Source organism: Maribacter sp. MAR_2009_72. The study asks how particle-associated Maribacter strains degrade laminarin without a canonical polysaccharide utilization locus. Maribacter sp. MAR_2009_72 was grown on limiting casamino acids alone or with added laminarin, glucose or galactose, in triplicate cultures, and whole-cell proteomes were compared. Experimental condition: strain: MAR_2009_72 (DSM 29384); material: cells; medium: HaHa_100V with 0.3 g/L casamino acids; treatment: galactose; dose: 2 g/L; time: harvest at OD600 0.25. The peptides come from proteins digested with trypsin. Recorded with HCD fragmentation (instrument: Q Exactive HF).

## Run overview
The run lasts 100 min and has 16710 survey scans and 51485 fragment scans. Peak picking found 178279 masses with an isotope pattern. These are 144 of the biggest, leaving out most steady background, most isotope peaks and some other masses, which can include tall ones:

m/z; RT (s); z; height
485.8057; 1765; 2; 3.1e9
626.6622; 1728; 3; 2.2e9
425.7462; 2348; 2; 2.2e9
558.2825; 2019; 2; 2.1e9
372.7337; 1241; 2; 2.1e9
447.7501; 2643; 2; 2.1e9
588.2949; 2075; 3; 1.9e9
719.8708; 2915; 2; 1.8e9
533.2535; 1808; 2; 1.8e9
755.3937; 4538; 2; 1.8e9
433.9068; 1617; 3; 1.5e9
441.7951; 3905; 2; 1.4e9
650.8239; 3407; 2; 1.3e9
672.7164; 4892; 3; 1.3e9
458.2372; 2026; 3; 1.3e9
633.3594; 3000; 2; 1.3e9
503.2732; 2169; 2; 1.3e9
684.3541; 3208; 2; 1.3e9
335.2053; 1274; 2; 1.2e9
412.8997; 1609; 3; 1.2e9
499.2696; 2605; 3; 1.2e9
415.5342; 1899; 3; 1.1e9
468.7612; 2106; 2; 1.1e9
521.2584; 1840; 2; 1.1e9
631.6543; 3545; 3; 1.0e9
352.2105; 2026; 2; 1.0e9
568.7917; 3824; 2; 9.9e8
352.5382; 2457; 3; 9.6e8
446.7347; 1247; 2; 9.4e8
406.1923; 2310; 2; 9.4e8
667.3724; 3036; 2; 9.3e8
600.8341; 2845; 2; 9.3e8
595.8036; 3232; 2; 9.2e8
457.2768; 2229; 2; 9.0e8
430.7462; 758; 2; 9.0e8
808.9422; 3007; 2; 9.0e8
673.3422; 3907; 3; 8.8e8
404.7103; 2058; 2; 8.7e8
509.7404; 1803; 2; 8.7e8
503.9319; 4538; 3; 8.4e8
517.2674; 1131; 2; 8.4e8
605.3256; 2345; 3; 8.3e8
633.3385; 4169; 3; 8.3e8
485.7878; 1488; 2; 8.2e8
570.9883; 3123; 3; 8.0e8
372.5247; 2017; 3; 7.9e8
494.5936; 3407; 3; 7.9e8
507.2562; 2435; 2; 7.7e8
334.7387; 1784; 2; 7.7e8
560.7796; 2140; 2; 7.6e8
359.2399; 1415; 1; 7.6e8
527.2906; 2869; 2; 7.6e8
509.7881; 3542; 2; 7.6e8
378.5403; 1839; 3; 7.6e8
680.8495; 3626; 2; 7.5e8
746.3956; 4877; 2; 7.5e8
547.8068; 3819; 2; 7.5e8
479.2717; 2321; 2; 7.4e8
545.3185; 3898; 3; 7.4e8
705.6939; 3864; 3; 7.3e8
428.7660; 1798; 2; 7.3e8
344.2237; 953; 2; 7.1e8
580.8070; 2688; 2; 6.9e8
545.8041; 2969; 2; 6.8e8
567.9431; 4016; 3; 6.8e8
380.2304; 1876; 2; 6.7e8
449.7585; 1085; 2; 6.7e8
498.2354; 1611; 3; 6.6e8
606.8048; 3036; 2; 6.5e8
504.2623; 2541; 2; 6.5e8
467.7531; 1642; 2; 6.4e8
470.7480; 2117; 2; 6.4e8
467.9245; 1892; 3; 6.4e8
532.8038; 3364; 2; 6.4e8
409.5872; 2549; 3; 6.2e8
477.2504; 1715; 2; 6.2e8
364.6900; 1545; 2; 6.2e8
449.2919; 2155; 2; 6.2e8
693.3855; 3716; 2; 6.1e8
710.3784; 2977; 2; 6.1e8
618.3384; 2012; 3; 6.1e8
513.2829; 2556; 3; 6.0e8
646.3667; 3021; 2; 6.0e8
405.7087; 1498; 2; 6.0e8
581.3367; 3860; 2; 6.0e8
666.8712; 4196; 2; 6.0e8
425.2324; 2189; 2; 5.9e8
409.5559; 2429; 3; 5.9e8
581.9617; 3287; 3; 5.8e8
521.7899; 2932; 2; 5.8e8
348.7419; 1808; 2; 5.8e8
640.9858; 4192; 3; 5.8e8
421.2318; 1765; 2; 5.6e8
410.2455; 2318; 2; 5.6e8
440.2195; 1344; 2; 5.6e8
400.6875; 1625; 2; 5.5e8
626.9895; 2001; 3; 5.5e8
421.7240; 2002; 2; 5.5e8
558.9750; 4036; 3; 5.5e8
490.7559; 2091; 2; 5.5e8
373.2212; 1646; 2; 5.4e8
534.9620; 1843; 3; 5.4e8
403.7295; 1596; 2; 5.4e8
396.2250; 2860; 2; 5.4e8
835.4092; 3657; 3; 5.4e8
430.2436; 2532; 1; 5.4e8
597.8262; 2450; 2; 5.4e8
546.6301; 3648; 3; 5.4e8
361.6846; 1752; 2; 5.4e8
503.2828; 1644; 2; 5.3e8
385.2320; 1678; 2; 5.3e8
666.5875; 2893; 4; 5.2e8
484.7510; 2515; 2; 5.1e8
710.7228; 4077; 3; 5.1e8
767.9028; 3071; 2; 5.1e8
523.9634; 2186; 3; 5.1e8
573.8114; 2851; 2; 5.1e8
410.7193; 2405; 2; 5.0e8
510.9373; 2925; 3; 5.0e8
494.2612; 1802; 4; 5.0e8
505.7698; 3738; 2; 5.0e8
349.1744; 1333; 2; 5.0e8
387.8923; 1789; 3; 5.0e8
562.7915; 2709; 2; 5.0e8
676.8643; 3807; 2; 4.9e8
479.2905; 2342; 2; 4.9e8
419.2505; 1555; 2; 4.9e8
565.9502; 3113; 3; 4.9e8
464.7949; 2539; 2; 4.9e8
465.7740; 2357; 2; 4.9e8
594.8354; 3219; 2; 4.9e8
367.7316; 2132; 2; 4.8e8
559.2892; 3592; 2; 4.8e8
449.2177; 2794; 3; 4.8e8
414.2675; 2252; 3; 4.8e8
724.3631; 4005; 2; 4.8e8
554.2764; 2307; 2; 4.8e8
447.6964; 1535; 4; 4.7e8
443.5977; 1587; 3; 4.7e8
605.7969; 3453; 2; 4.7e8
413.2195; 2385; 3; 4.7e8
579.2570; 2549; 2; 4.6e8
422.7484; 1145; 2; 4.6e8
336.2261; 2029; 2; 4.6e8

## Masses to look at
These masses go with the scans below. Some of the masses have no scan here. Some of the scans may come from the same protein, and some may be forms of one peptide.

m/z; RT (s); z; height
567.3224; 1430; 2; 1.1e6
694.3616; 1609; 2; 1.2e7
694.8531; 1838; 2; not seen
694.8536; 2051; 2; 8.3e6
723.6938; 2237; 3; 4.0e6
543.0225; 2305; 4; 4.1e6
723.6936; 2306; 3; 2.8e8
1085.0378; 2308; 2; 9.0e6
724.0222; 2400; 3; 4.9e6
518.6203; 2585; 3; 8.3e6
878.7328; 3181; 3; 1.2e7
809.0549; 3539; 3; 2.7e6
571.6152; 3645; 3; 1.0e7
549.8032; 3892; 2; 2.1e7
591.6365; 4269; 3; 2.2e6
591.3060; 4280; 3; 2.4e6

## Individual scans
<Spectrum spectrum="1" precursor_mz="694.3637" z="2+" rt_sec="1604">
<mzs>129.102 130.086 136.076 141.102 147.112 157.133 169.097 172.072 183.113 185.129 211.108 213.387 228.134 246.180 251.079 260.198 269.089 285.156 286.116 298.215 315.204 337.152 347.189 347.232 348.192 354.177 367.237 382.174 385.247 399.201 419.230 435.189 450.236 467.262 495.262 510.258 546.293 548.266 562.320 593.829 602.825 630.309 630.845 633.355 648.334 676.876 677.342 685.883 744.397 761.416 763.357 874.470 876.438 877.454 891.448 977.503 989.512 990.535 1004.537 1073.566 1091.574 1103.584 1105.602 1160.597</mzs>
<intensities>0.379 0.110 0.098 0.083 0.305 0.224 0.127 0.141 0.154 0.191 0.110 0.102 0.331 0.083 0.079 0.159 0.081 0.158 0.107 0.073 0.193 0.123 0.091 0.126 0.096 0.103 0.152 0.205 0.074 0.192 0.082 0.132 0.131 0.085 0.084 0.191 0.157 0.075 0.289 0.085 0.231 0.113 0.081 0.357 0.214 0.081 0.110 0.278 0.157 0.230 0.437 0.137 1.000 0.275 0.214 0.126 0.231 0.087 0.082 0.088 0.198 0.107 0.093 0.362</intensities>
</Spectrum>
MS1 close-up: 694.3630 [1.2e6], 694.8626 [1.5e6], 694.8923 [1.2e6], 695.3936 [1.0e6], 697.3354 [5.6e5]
Peak annotations: 147.112 = y1 +K, 246.180 = y2 +V, 347.232 = y3 +T, 562.320 = y5 +SQ, 633.355 = y6 +A, 761.416 = y7 +Q, 876.438 = y8 +D, 989.512 = y9 +I, 495.262 = y9 2+, 1103.584 = y10 +N, 1160.597 = y11 +G, 228.134 = b2 +IN, 285.156 = b3 +G, 399.201 = b4 +N, 129.102 = y1-H2O, 130.086 = y1-NH3, 744.397 = y7-NH3, 211.108 = b2-NH3, 382.174 = b4-NH3, 172.072 = int NG, 286.116 = int NGN
Call: INGNIDQASQTVK
Confidence in the match: 99%

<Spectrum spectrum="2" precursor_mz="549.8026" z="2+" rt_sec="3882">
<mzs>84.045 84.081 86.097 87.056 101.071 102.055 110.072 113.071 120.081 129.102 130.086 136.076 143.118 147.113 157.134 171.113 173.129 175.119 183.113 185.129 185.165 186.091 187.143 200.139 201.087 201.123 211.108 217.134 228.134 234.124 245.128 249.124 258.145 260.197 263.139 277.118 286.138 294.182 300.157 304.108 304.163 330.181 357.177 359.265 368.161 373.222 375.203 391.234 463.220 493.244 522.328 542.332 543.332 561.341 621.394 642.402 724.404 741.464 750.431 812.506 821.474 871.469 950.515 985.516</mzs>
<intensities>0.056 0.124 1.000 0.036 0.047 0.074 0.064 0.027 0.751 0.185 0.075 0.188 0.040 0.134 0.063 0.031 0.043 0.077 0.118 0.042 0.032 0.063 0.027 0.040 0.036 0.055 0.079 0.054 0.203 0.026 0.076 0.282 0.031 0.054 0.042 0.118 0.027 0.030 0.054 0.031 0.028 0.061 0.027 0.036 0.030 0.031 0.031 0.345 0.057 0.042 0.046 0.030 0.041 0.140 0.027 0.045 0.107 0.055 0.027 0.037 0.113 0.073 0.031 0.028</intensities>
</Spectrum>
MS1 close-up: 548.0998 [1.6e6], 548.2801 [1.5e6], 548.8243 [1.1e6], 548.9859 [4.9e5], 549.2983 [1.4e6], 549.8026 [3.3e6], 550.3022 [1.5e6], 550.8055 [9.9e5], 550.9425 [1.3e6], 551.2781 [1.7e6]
Peak annotations: 147.113 = y1 +K, 294.182 = y2 +F, 391.234 = y3 +P, 561.341 = y5 +GL, 724.404 = y6 +Y, 871.469 = y7 +F, 985.516 = y8 +N, 228.134 = b2 +LN, 375.203 = b3 +F, 129.102 = y1-H2O, 130.086 = y1-NH3, 373.222 = y3-H2O, 211.108 = b2-NH3, 200.139 = a2, 143.118 = int GL-CO, 171.113 = int GL, 217.134 = int PF-CO, 245.128 = int PF, 368.161 = int FYG, 84.081 = immonium K-NH3, 86.097 = immonium L/I, 87.056 = immonium N, 120.081 = immonium F, 136.076 = immonium Y
Call: LNFYGLPFK
Confidence in the match: 99%

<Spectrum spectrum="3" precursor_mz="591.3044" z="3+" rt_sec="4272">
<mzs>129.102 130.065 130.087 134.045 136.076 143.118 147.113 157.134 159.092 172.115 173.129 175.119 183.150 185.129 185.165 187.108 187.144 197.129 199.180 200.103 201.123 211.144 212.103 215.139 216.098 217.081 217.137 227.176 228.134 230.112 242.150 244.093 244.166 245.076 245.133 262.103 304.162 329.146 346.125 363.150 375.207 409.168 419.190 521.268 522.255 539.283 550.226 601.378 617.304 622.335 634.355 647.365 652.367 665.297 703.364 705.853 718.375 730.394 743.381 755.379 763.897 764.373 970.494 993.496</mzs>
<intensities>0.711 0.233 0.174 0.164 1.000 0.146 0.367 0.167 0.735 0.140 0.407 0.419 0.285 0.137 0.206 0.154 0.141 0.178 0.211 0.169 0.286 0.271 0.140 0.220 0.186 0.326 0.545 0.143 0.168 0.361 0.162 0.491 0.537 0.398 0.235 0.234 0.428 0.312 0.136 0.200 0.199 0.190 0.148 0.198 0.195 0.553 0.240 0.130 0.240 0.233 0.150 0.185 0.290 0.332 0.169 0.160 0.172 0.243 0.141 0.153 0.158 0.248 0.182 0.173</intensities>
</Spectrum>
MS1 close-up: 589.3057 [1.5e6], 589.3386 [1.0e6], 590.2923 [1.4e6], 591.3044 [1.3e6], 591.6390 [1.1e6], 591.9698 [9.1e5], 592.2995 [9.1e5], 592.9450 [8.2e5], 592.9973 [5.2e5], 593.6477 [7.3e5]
Peak annotations: 134.045 = y1 +D, 262.103 = y2 +Q, 363.150 = y3 +T, 200.103 = b2 +QA, 329.146 = b3 +E, 539.283 = b5 +PL, 652.367 = b6 +I, 244.093 = y2-H2O, 245.076 = y2-NH3, 346.125 = y3-NH3, 409.168 = b4-NH3, 521.268 = b5-H2O, 522.255 = b5-NH3, 634.355 = b6-H2O, 993.496 = b10-H2O, 159.092 = immonium W
Call: QAEPLIQSGSWVLTQD
Confidence in the match: 90%

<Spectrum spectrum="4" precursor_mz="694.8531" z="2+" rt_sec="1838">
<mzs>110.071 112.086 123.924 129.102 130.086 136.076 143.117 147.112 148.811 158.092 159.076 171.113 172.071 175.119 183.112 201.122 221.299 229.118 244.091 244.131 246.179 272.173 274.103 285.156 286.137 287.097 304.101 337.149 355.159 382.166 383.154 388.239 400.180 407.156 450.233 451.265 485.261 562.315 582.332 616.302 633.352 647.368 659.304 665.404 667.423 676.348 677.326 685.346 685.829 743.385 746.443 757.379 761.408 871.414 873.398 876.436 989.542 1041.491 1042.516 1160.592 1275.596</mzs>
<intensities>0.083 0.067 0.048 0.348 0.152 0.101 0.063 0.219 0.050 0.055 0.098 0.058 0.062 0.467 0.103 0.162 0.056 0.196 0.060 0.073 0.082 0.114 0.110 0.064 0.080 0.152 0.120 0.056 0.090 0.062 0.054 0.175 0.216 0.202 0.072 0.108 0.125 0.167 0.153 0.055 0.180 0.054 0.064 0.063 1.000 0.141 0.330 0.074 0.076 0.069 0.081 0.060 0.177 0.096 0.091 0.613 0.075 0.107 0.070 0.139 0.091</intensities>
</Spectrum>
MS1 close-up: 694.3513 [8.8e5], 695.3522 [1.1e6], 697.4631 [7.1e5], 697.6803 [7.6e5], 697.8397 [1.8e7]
Compared with scan 1, this peptide measures about 0.98 Da heavier. Recurring here: scan 1's y1, y2, y5, y6, y7, y8 and y11. Moved by the same mass: scan 1's b2 to 229.118, b3 to 286.137, b4 to 400.180.
Peak annotations: 147.112 = y1 +K, 246.179 = y2 +V, 562.315 = y5 +SQT, 633.352 = y6 +A, 761.408 = y7 +Q, 876.436 = y8 +D, 1160.592 = y11 +GNI, 1275.596 = y12 +N[+0.9840], 229.118 = b2 +IN[+0.9840], 286.137 = b3 +G, 400.180 = b4 +N, 129.102 = y1-H2O, 130.086 = y1-NH3, 382.166 = b4-H2O, 383.154 = b4-NH3, 201.122 = a2, 287.097 = int N[+0.9840]GN
Call: IN[+0.9840]GNIDQASQTVK
Confidence in the match: 98%

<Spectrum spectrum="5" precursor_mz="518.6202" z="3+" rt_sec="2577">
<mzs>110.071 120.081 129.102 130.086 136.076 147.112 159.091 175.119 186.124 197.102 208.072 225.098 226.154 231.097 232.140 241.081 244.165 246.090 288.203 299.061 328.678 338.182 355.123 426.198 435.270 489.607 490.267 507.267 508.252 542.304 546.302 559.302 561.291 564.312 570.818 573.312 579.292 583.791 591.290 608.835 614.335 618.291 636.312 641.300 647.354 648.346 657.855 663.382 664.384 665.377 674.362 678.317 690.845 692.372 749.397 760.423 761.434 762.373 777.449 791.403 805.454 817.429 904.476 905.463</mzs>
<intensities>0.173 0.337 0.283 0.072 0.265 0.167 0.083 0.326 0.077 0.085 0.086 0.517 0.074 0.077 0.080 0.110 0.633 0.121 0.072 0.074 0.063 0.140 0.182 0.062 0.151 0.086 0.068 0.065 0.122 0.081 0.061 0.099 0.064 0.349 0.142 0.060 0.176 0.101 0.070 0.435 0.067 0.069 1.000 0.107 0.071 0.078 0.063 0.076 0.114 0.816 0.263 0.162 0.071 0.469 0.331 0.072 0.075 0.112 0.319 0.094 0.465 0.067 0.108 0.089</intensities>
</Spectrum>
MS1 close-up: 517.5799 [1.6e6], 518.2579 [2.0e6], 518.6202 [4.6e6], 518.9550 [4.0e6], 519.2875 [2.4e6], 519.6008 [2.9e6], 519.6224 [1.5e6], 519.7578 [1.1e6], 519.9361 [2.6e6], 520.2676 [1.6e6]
Peak annotations: 175.119 = y1 +R, 508.252 = y4 +TTM, 579.292 = y5 +A, 636.312 = y6 +G, 749.397 = y7 +I, 692.372 = b6, 805.454 = b7 +I, 573.312 = b5-H2O, 674.362 = b6-H2O, 120.081 = immonium F
Call: RFVTSTIIGATTMR
Confidence in the match: 90%

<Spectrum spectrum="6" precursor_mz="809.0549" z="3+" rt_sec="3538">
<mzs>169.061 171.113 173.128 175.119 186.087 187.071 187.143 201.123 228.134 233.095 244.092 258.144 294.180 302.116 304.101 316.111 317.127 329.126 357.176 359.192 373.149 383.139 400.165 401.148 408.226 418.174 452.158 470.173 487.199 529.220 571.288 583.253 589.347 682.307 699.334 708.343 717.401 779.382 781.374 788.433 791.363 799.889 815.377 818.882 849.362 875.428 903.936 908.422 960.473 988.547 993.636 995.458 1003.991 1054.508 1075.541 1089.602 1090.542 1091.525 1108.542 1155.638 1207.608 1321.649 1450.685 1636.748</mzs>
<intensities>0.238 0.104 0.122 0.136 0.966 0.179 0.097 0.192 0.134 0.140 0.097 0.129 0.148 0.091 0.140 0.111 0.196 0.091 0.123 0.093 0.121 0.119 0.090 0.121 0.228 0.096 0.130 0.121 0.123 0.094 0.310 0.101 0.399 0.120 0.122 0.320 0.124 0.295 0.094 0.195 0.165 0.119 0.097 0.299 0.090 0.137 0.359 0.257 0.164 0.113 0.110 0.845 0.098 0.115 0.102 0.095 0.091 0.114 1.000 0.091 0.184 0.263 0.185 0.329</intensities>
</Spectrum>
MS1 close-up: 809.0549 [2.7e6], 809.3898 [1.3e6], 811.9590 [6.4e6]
Peak annotations: 294.180 = y2 +FK, 408.226 = y3 +N, 571.288 = y4 +Y, 708.343 = y5 +H, 779.382 = y6 +A, 908.422 = y7 +E, 995.458 = y8 +S, 1108.542 = y9 +L, 1207.608 = y10 +V, 1321.649 = y11 +N, 1450.685 = y12 +E, 1636.748 = y14 +GE, 818.882 = y14 2+, 875.428 = y15 2+ +I, 903.936 = y16 2+ +G, 960.473 = y17 2+ +I, 1003.991 = y18 2+ +S, 1054.508 = y19 2+ +T, 186.087 = b2 +AN, 317.127 = b3 +M, 418.174 = b4 +T, 1090.542 = y9-H2O, 1091.525 = y9-NH3, 781.374 = y13-H2O 2+, 169.061 = b2-NH3, 400.165 = b4-H2O, 401.148 = b4-NH3, 487.199 = b5-H2O, 171.113 = int IG, 173.128 = int SI-CO, 187.071 = int GE, 201.123 = int SI, 228.134 = int GIG, 233.095 = int MT, 244.092 = int EN, 258.144 = int SIG, 316.111 = int GEE, 357.176 = int GIGE, 359.192 = int TSIG
Call: ANMTSIGIGEENVLSEAHYNFK as its M+1 isotope
Confidence in the match: 99%

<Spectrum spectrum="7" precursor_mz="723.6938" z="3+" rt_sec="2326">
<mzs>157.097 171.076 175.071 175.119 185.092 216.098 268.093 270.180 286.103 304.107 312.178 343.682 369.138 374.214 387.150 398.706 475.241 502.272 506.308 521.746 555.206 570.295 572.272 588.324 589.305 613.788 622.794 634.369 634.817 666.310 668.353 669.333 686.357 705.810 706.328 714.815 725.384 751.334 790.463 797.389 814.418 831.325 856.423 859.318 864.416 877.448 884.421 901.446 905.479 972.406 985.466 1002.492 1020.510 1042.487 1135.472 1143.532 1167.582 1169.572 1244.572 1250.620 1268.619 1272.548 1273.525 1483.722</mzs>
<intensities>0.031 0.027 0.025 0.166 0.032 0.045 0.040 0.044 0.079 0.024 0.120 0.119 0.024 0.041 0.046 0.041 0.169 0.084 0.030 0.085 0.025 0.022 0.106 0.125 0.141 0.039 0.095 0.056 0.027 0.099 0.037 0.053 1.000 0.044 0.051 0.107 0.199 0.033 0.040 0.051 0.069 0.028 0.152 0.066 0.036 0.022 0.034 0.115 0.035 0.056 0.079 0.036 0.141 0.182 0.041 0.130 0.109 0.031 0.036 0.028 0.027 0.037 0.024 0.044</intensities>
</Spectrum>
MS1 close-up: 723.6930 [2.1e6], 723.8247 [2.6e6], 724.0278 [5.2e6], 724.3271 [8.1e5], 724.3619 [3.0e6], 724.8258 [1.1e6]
Peak annotations: 175.119 = y1 +R, 374.214 = y4 +AGA, 502.272 = y6 +GA, 589.305 = y7 +S, 686.357 = y8 +P, 343.682 = y8 2+, 814.418 = y9 +Q, 901.446 = y10 +S, 1002.492 = y11 +T, 157.097 = b2 +GV, 270.180 = b3 +I, 506.308 = b5 +VH, 634.369 = b6 +Q, 790.463 = b8 +GV, 905.479 = b9 +D, 1020.510 = b10 +D, 1167.582 = b11 +F, 1268.619 = b12 +T, 634.817 = b12 2+, 1483.722 = b14 +SQ, 572.272 = y7-NH3, 668.353 = y8-H2O, 669.333 = y8-NH3, 797.389 = y9-NH3, 398.706 = y9-H2O 2+, 884.421 = y10-NH3, 985.466 = y11-NH3, 1250.620 = b12-H2O, 185.092 = int PS, 216.098 = int SQ, 387.150 = int GVDD
Call: GVIVHQGVDDFTSQPSGAAGAR
Confidence in the match: 99%

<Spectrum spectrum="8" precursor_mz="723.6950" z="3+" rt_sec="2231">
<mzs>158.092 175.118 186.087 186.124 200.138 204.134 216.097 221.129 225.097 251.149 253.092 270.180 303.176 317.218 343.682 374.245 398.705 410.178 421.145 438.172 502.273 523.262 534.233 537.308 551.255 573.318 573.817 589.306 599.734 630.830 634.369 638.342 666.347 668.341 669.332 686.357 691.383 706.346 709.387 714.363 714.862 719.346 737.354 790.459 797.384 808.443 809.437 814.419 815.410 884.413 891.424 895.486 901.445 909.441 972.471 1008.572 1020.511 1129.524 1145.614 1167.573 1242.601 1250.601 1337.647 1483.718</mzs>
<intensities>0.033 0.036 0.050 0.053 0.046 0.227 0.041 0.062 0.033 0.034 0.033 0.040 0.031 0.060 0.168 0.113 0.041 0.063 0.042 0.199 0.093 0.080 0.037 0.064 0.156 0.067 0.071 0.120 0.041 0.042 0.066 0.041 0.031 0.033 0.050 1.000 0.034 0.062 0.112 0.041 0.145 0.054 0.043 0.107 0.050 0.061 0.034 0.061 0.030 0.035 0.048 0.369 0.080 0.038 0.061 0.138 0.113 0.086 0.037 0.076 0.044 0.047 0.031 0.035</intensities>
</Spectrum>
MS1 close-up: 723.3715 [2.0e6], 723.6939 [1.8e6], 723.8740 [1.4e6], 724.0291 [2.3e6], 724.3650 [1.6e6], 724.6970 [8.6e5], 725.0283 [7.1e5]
The same precursor as scan 7, but 2 min earlier. Shared peaks include scan 7's b14, y1, y6, y7, y8, y8 2+, y9 and y10.
Peak annotations: 175.118 = y1 +R, 303.176 = y3 +GA, 502.273 = y6 +GAA, 589.306 = y7 +S, 686.357 = y8 +P, 343.682 = y8 2+, 814.419 = y9 +Q, 901.445 = y10 +S, 270.180 = b3 +GVI, 634.369 = b6 +VHQ, 691.383 = b7 +G, 790.459 = b8 +V, 1020.511 = b10 +DD, 1167.573 = b11 +F, 1483.718 = b14 +TSQ, 158.092 = y1-NH3, 668.341 = y8-H2O, 669.332 = y8-NH3, 797.384 = y9-NH3, 398.705 = y9-H2O 2+, 884.413 = y10-NH3, 1250.601 = b12-H2O, 1337.647 = b13-H2O, 186.087 = int QG, 216.097 = int SQ
Call: GVIVHQGVDDFTSQPSGAAGAR
Confidence in the match: 99%

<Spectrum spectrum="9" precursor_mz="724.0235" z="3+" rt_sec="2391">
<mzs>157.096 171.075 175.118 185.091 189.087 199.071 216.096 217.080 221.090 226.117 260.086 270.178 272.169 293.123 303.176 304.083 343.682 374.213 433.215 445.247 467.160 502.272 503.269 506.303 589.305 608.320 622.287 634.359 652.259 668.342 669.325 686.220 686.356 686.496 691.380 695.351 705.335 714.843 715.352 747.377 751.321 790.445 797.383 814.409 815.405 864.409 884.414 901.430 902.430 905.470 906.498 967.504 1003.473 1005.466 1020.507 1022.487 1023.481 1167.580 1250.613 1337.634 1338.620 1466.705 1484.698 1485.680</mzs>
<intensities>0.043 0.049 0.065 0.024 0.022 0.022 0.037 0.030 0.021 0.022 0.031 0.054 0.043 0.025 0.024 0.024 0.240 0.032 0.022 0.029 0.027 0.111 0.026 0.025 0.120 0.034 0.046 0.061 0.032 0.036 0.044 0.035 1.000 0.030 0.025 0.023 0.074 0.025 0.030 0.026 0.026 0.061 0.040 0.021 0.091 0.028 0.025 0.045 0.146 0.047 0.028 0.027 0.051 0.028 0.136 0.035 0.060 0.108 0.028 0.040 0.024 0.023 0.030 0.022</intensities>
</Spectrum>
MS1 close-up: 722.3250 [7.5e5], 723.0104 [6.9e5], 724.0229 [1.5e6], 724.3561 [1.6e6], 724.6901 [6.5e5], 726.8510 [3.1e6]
Compared with scan 8, the neutral mass is about 0.99 Da heavier. The peaks in common include that scan's b10, b11, y1, y3, y6, y7, y8 and y8 2+. Moved by the same mass: that scan's b14 to 1484.698, y9 to 815.405, y10 to 902.430.
Peak annotations: 175.118 = y1 +R, 303.176 = y3 +GA, 374.213 = y4 +A, 445.247 = y5 +A, 502.272 = y6 +G, 589.305 = y7 +S, 686.356 = y8 +P, 343.682 = y8 2+, 815.405 = y9 +Q[+0.9840], 902.430 = y10 +S, 1003.473 = y11 +T, 157.096 = b2 +GV, 270.178 = b3 +I, 506.303 = b5 +VH, 634.359 = b6 +Q, 691.380 = b7 +G, 790.445 = b8 +V, 905.470 = b9 +D, 1020.507 = b10 +D, 1167.580 = b11 +F, 1484.698 = b14 +TSQ[+0.9840], 668.342 = y8-H2O, 669.325 = y8-NH3, 797.383 = y9-H2O, 884.414 = y10-H2O, 1250.613 = b12-H2O, 1337.634 = b13-H2O, 1338.620 = b13-NH3, 1466.705 = b14-H2O, 171.075 = int TS-H2O, 185.091 = int PS, 189.087 = int TS, 199.071 = int SQ[+0.9840]-H2O, 216.096 = int SGA, 217.080 = int SQ[+0.9840]
Call: GVIVHQGVDDFTSQ[+0.9840]PSGAAGAR
Confidence in the match: 95%

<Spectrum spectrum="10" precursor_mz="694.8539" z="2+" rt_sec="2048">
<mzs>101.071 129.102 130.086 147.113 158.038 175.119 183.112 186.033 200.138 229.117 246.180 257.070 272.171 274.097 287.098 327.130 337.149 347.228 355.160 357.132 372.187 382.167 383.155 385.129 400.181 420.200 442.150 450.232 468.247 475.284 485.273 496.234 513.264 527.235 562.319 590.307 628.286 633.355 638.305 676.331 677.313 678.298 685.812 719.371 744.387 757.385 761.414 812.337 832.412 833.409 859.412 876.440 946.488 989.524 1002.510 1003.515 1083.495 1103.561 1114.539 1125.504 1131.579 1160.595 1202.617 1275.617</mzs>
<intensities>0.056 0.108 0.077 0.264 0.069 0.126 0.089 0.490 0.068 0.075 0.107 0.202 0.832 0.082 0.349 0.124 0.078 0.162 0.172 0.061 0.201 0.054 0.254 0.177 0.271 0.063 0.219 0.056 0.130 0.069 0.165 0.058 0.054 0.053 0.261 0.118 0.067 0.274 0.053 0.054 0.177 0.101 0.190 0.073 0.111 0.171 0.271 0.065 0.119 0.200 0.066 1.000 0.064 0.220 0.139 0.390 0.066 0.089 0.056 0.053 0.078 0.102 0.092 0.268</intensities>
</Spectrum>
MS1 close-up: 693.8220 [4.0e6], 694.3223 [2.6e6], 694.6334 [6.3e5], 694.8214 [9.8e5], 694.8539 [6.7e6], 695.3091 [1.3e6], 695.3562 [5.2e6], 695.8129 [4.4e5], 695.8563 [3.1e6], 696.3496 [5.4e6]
Same precursor as scan 4, but 3 min later. The peaks in common include that scan's y1, y2, y5, y6, y7, y8, y11 and y12.
Peak annotations: 147.113 = y1 +K, 246.180 = y2 +V, 347.228 = y3 +T, 475.284 = y4 +Q, 562.319 = y5 +S, 633.355 = y6 +A, 761.414 = y7 +Q, 876.440 = y8 +D, 989.524 = y9 +I, 1103.561 = y10 +N, 1160.595 = y11 +G, 1275.617 = y12 +N[+0.9840], 638.305 = y12 2+, 229.117 = b2 +IN[+0.9840], 400.181 = b4 +GN, 513.264 = b5 +I, 628.286 = b6 +D, 129.102 = y1-H2O, 130.086 = y1-NH3, 744.387 = y7-NH3, 859.412 = y8-NH3, 382.167 = b4-H2O, 383.155 = b4-NH3, 496.234 = b5-NH3, 1125.504 = b11-H2O, 372.187 = a4, 485.273 = a5, 287.098 = int N[+0.9840]GN, 101.071 = immonium Q
Call: IN[+0.9840]GNIDQASQTVK
Confidence in the match: 99%

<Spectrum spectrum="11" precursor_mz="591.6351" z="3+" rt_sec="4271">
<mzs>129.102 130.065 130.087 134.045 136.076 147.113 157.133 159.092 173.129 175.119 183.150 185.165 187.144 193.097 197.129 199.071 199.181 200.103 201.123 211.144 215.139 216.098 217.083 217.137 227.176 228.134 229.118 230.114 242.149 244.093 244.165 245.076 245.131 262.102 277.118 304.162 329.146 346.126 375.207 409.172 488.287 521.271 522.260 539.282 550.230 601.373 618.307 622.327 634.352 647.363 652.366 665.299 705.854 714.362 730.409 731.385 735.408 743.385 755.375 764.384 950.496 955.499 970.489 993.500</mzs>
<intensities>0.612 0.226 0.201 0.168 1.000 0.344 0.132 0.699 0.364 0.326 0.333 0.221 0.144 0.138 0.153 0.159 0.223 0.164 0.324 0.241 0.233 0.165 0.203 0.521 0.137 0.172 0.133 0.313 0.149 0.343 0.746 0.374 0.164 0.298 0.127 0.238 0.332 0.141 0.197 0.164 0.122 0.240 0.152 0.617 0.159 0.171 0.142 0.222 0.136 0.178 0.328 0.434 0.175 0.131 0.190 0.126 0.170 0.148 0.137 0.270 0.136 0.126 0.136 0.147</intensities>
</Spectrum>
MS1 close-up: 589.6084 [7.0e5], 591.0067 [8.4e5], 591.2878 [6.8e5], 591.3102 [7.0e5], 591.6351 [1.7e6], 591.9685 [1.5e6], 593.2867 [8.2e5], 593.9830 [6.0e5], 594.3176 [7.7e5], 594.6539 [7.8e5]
Peak annotations: 134.045 = y1 +D, 262.102 = y2 +Q, 200.103 = b2 +QA, 329.146 = b3 +E, 539.282 = b5 +PL, 652.366 = b6 +I, 244.093 = y2-H2O, 245.076 = y2-NH3, 346.126 = y3-NH3, 409.172 = b4-NH3, 521.271 = b5-H2O, 522.260 = b5-NH3, 634.352 = b6-H2O, 993.500 = b10-H2O, 159.092 = immonium W
Call: QAEPLIQSGSWVLTQD as its M+1 isotope
Confidence in the match: 90%

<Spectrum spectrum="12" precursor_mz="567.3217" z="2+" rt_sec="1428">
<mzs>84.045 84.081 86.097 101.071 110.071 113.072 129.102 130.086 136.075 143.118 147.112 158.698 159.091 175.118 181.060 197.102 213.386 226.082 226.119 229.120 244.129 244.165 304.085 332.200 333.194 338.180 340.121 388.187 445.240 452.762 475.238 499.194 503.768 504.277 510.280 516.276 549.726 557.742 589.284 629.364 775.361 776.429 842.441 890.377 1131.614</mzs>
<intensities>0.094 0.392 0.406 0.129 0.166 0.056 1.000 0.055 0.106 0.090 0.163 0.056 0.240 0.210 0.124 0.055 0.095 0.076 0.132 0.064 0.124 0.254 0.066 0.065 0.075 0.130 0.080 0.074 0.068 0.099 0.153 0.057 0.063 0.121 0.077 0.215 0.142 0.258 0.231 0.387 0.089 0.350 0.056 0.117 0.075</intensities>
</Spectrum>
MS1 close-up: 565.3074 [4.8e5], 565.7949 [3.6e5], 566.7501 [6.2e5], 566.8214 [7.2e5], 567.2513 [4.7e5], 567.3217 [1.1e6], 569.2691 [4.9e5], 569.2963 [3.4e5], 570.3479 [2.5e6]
Peak annotations: 147.112 = y1 +K, 244.165 = y2 +P, 445.240 = y4 +SN, 516.276 = y5 +A, 629.364 = y6 +I, 776.429 = y7 +F, 452.762 = y8 2+ +K, 510.280 = y9 2+ +D, 229.120 = b2 +ID, 504.277 = b4 +KF, 129.102 = y1-H2O, 130.086 = y1-NH3, 84.081 = immonium K-NH3, 86.097 = immonium L/I
Call: IDKFIASNPK as its M+1 isotope
Confidence in the match: 99%
From: Tetratricopeptide repeat-containing protein (SAMN05192545_0061, A0ABY0U0S7, Maribacter dokdonensis)

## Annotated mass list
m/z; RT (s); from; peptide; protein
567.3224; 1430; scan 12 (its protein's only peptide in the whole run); IDKFIASNPK as its M+1 isotope; Tetratricopeptide repeat-containing protein (A0ABY0U0S7) (rests on one peptide)
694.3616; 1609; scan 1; INGNIDQASQTVK; -
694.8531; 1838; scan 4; IN[+0.9840]GNIDQASQTVK; -
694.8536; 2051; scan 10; IN[+0.9840]GNIDQASQTVK; -
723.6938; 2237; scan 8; GVIVHQGVDDFTSQPSGAAGAR; -
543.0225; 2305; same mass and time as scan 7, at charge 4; GVIVHQGVDDFTSQPSGAAGAR; -
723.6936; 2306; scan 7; GVIVHQGVDDFTSQPSGAAGAR; -
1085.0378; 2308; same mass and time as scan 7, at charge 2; GVIVHQGVDDFTSQPSGAAGAR; -
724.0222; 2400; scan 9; GVIVHQGVDDFTSQ[+0.9840]PSGAAGAR; -
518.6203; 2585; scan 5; RFVTSTIIGATTMR; -
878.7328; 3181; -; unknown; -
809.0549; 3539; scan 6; ANMTSIGIGEENVLSEAHYNFK as its M+1 isotope; -
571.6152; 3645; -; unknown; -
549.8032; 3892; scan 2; LNFYGLPFK; -
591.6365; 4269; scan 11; QAEPLIQSGSWVLTQD as its M+1 isotope; -
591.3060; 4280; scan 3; QAEPLIQSGSWVLTQD; -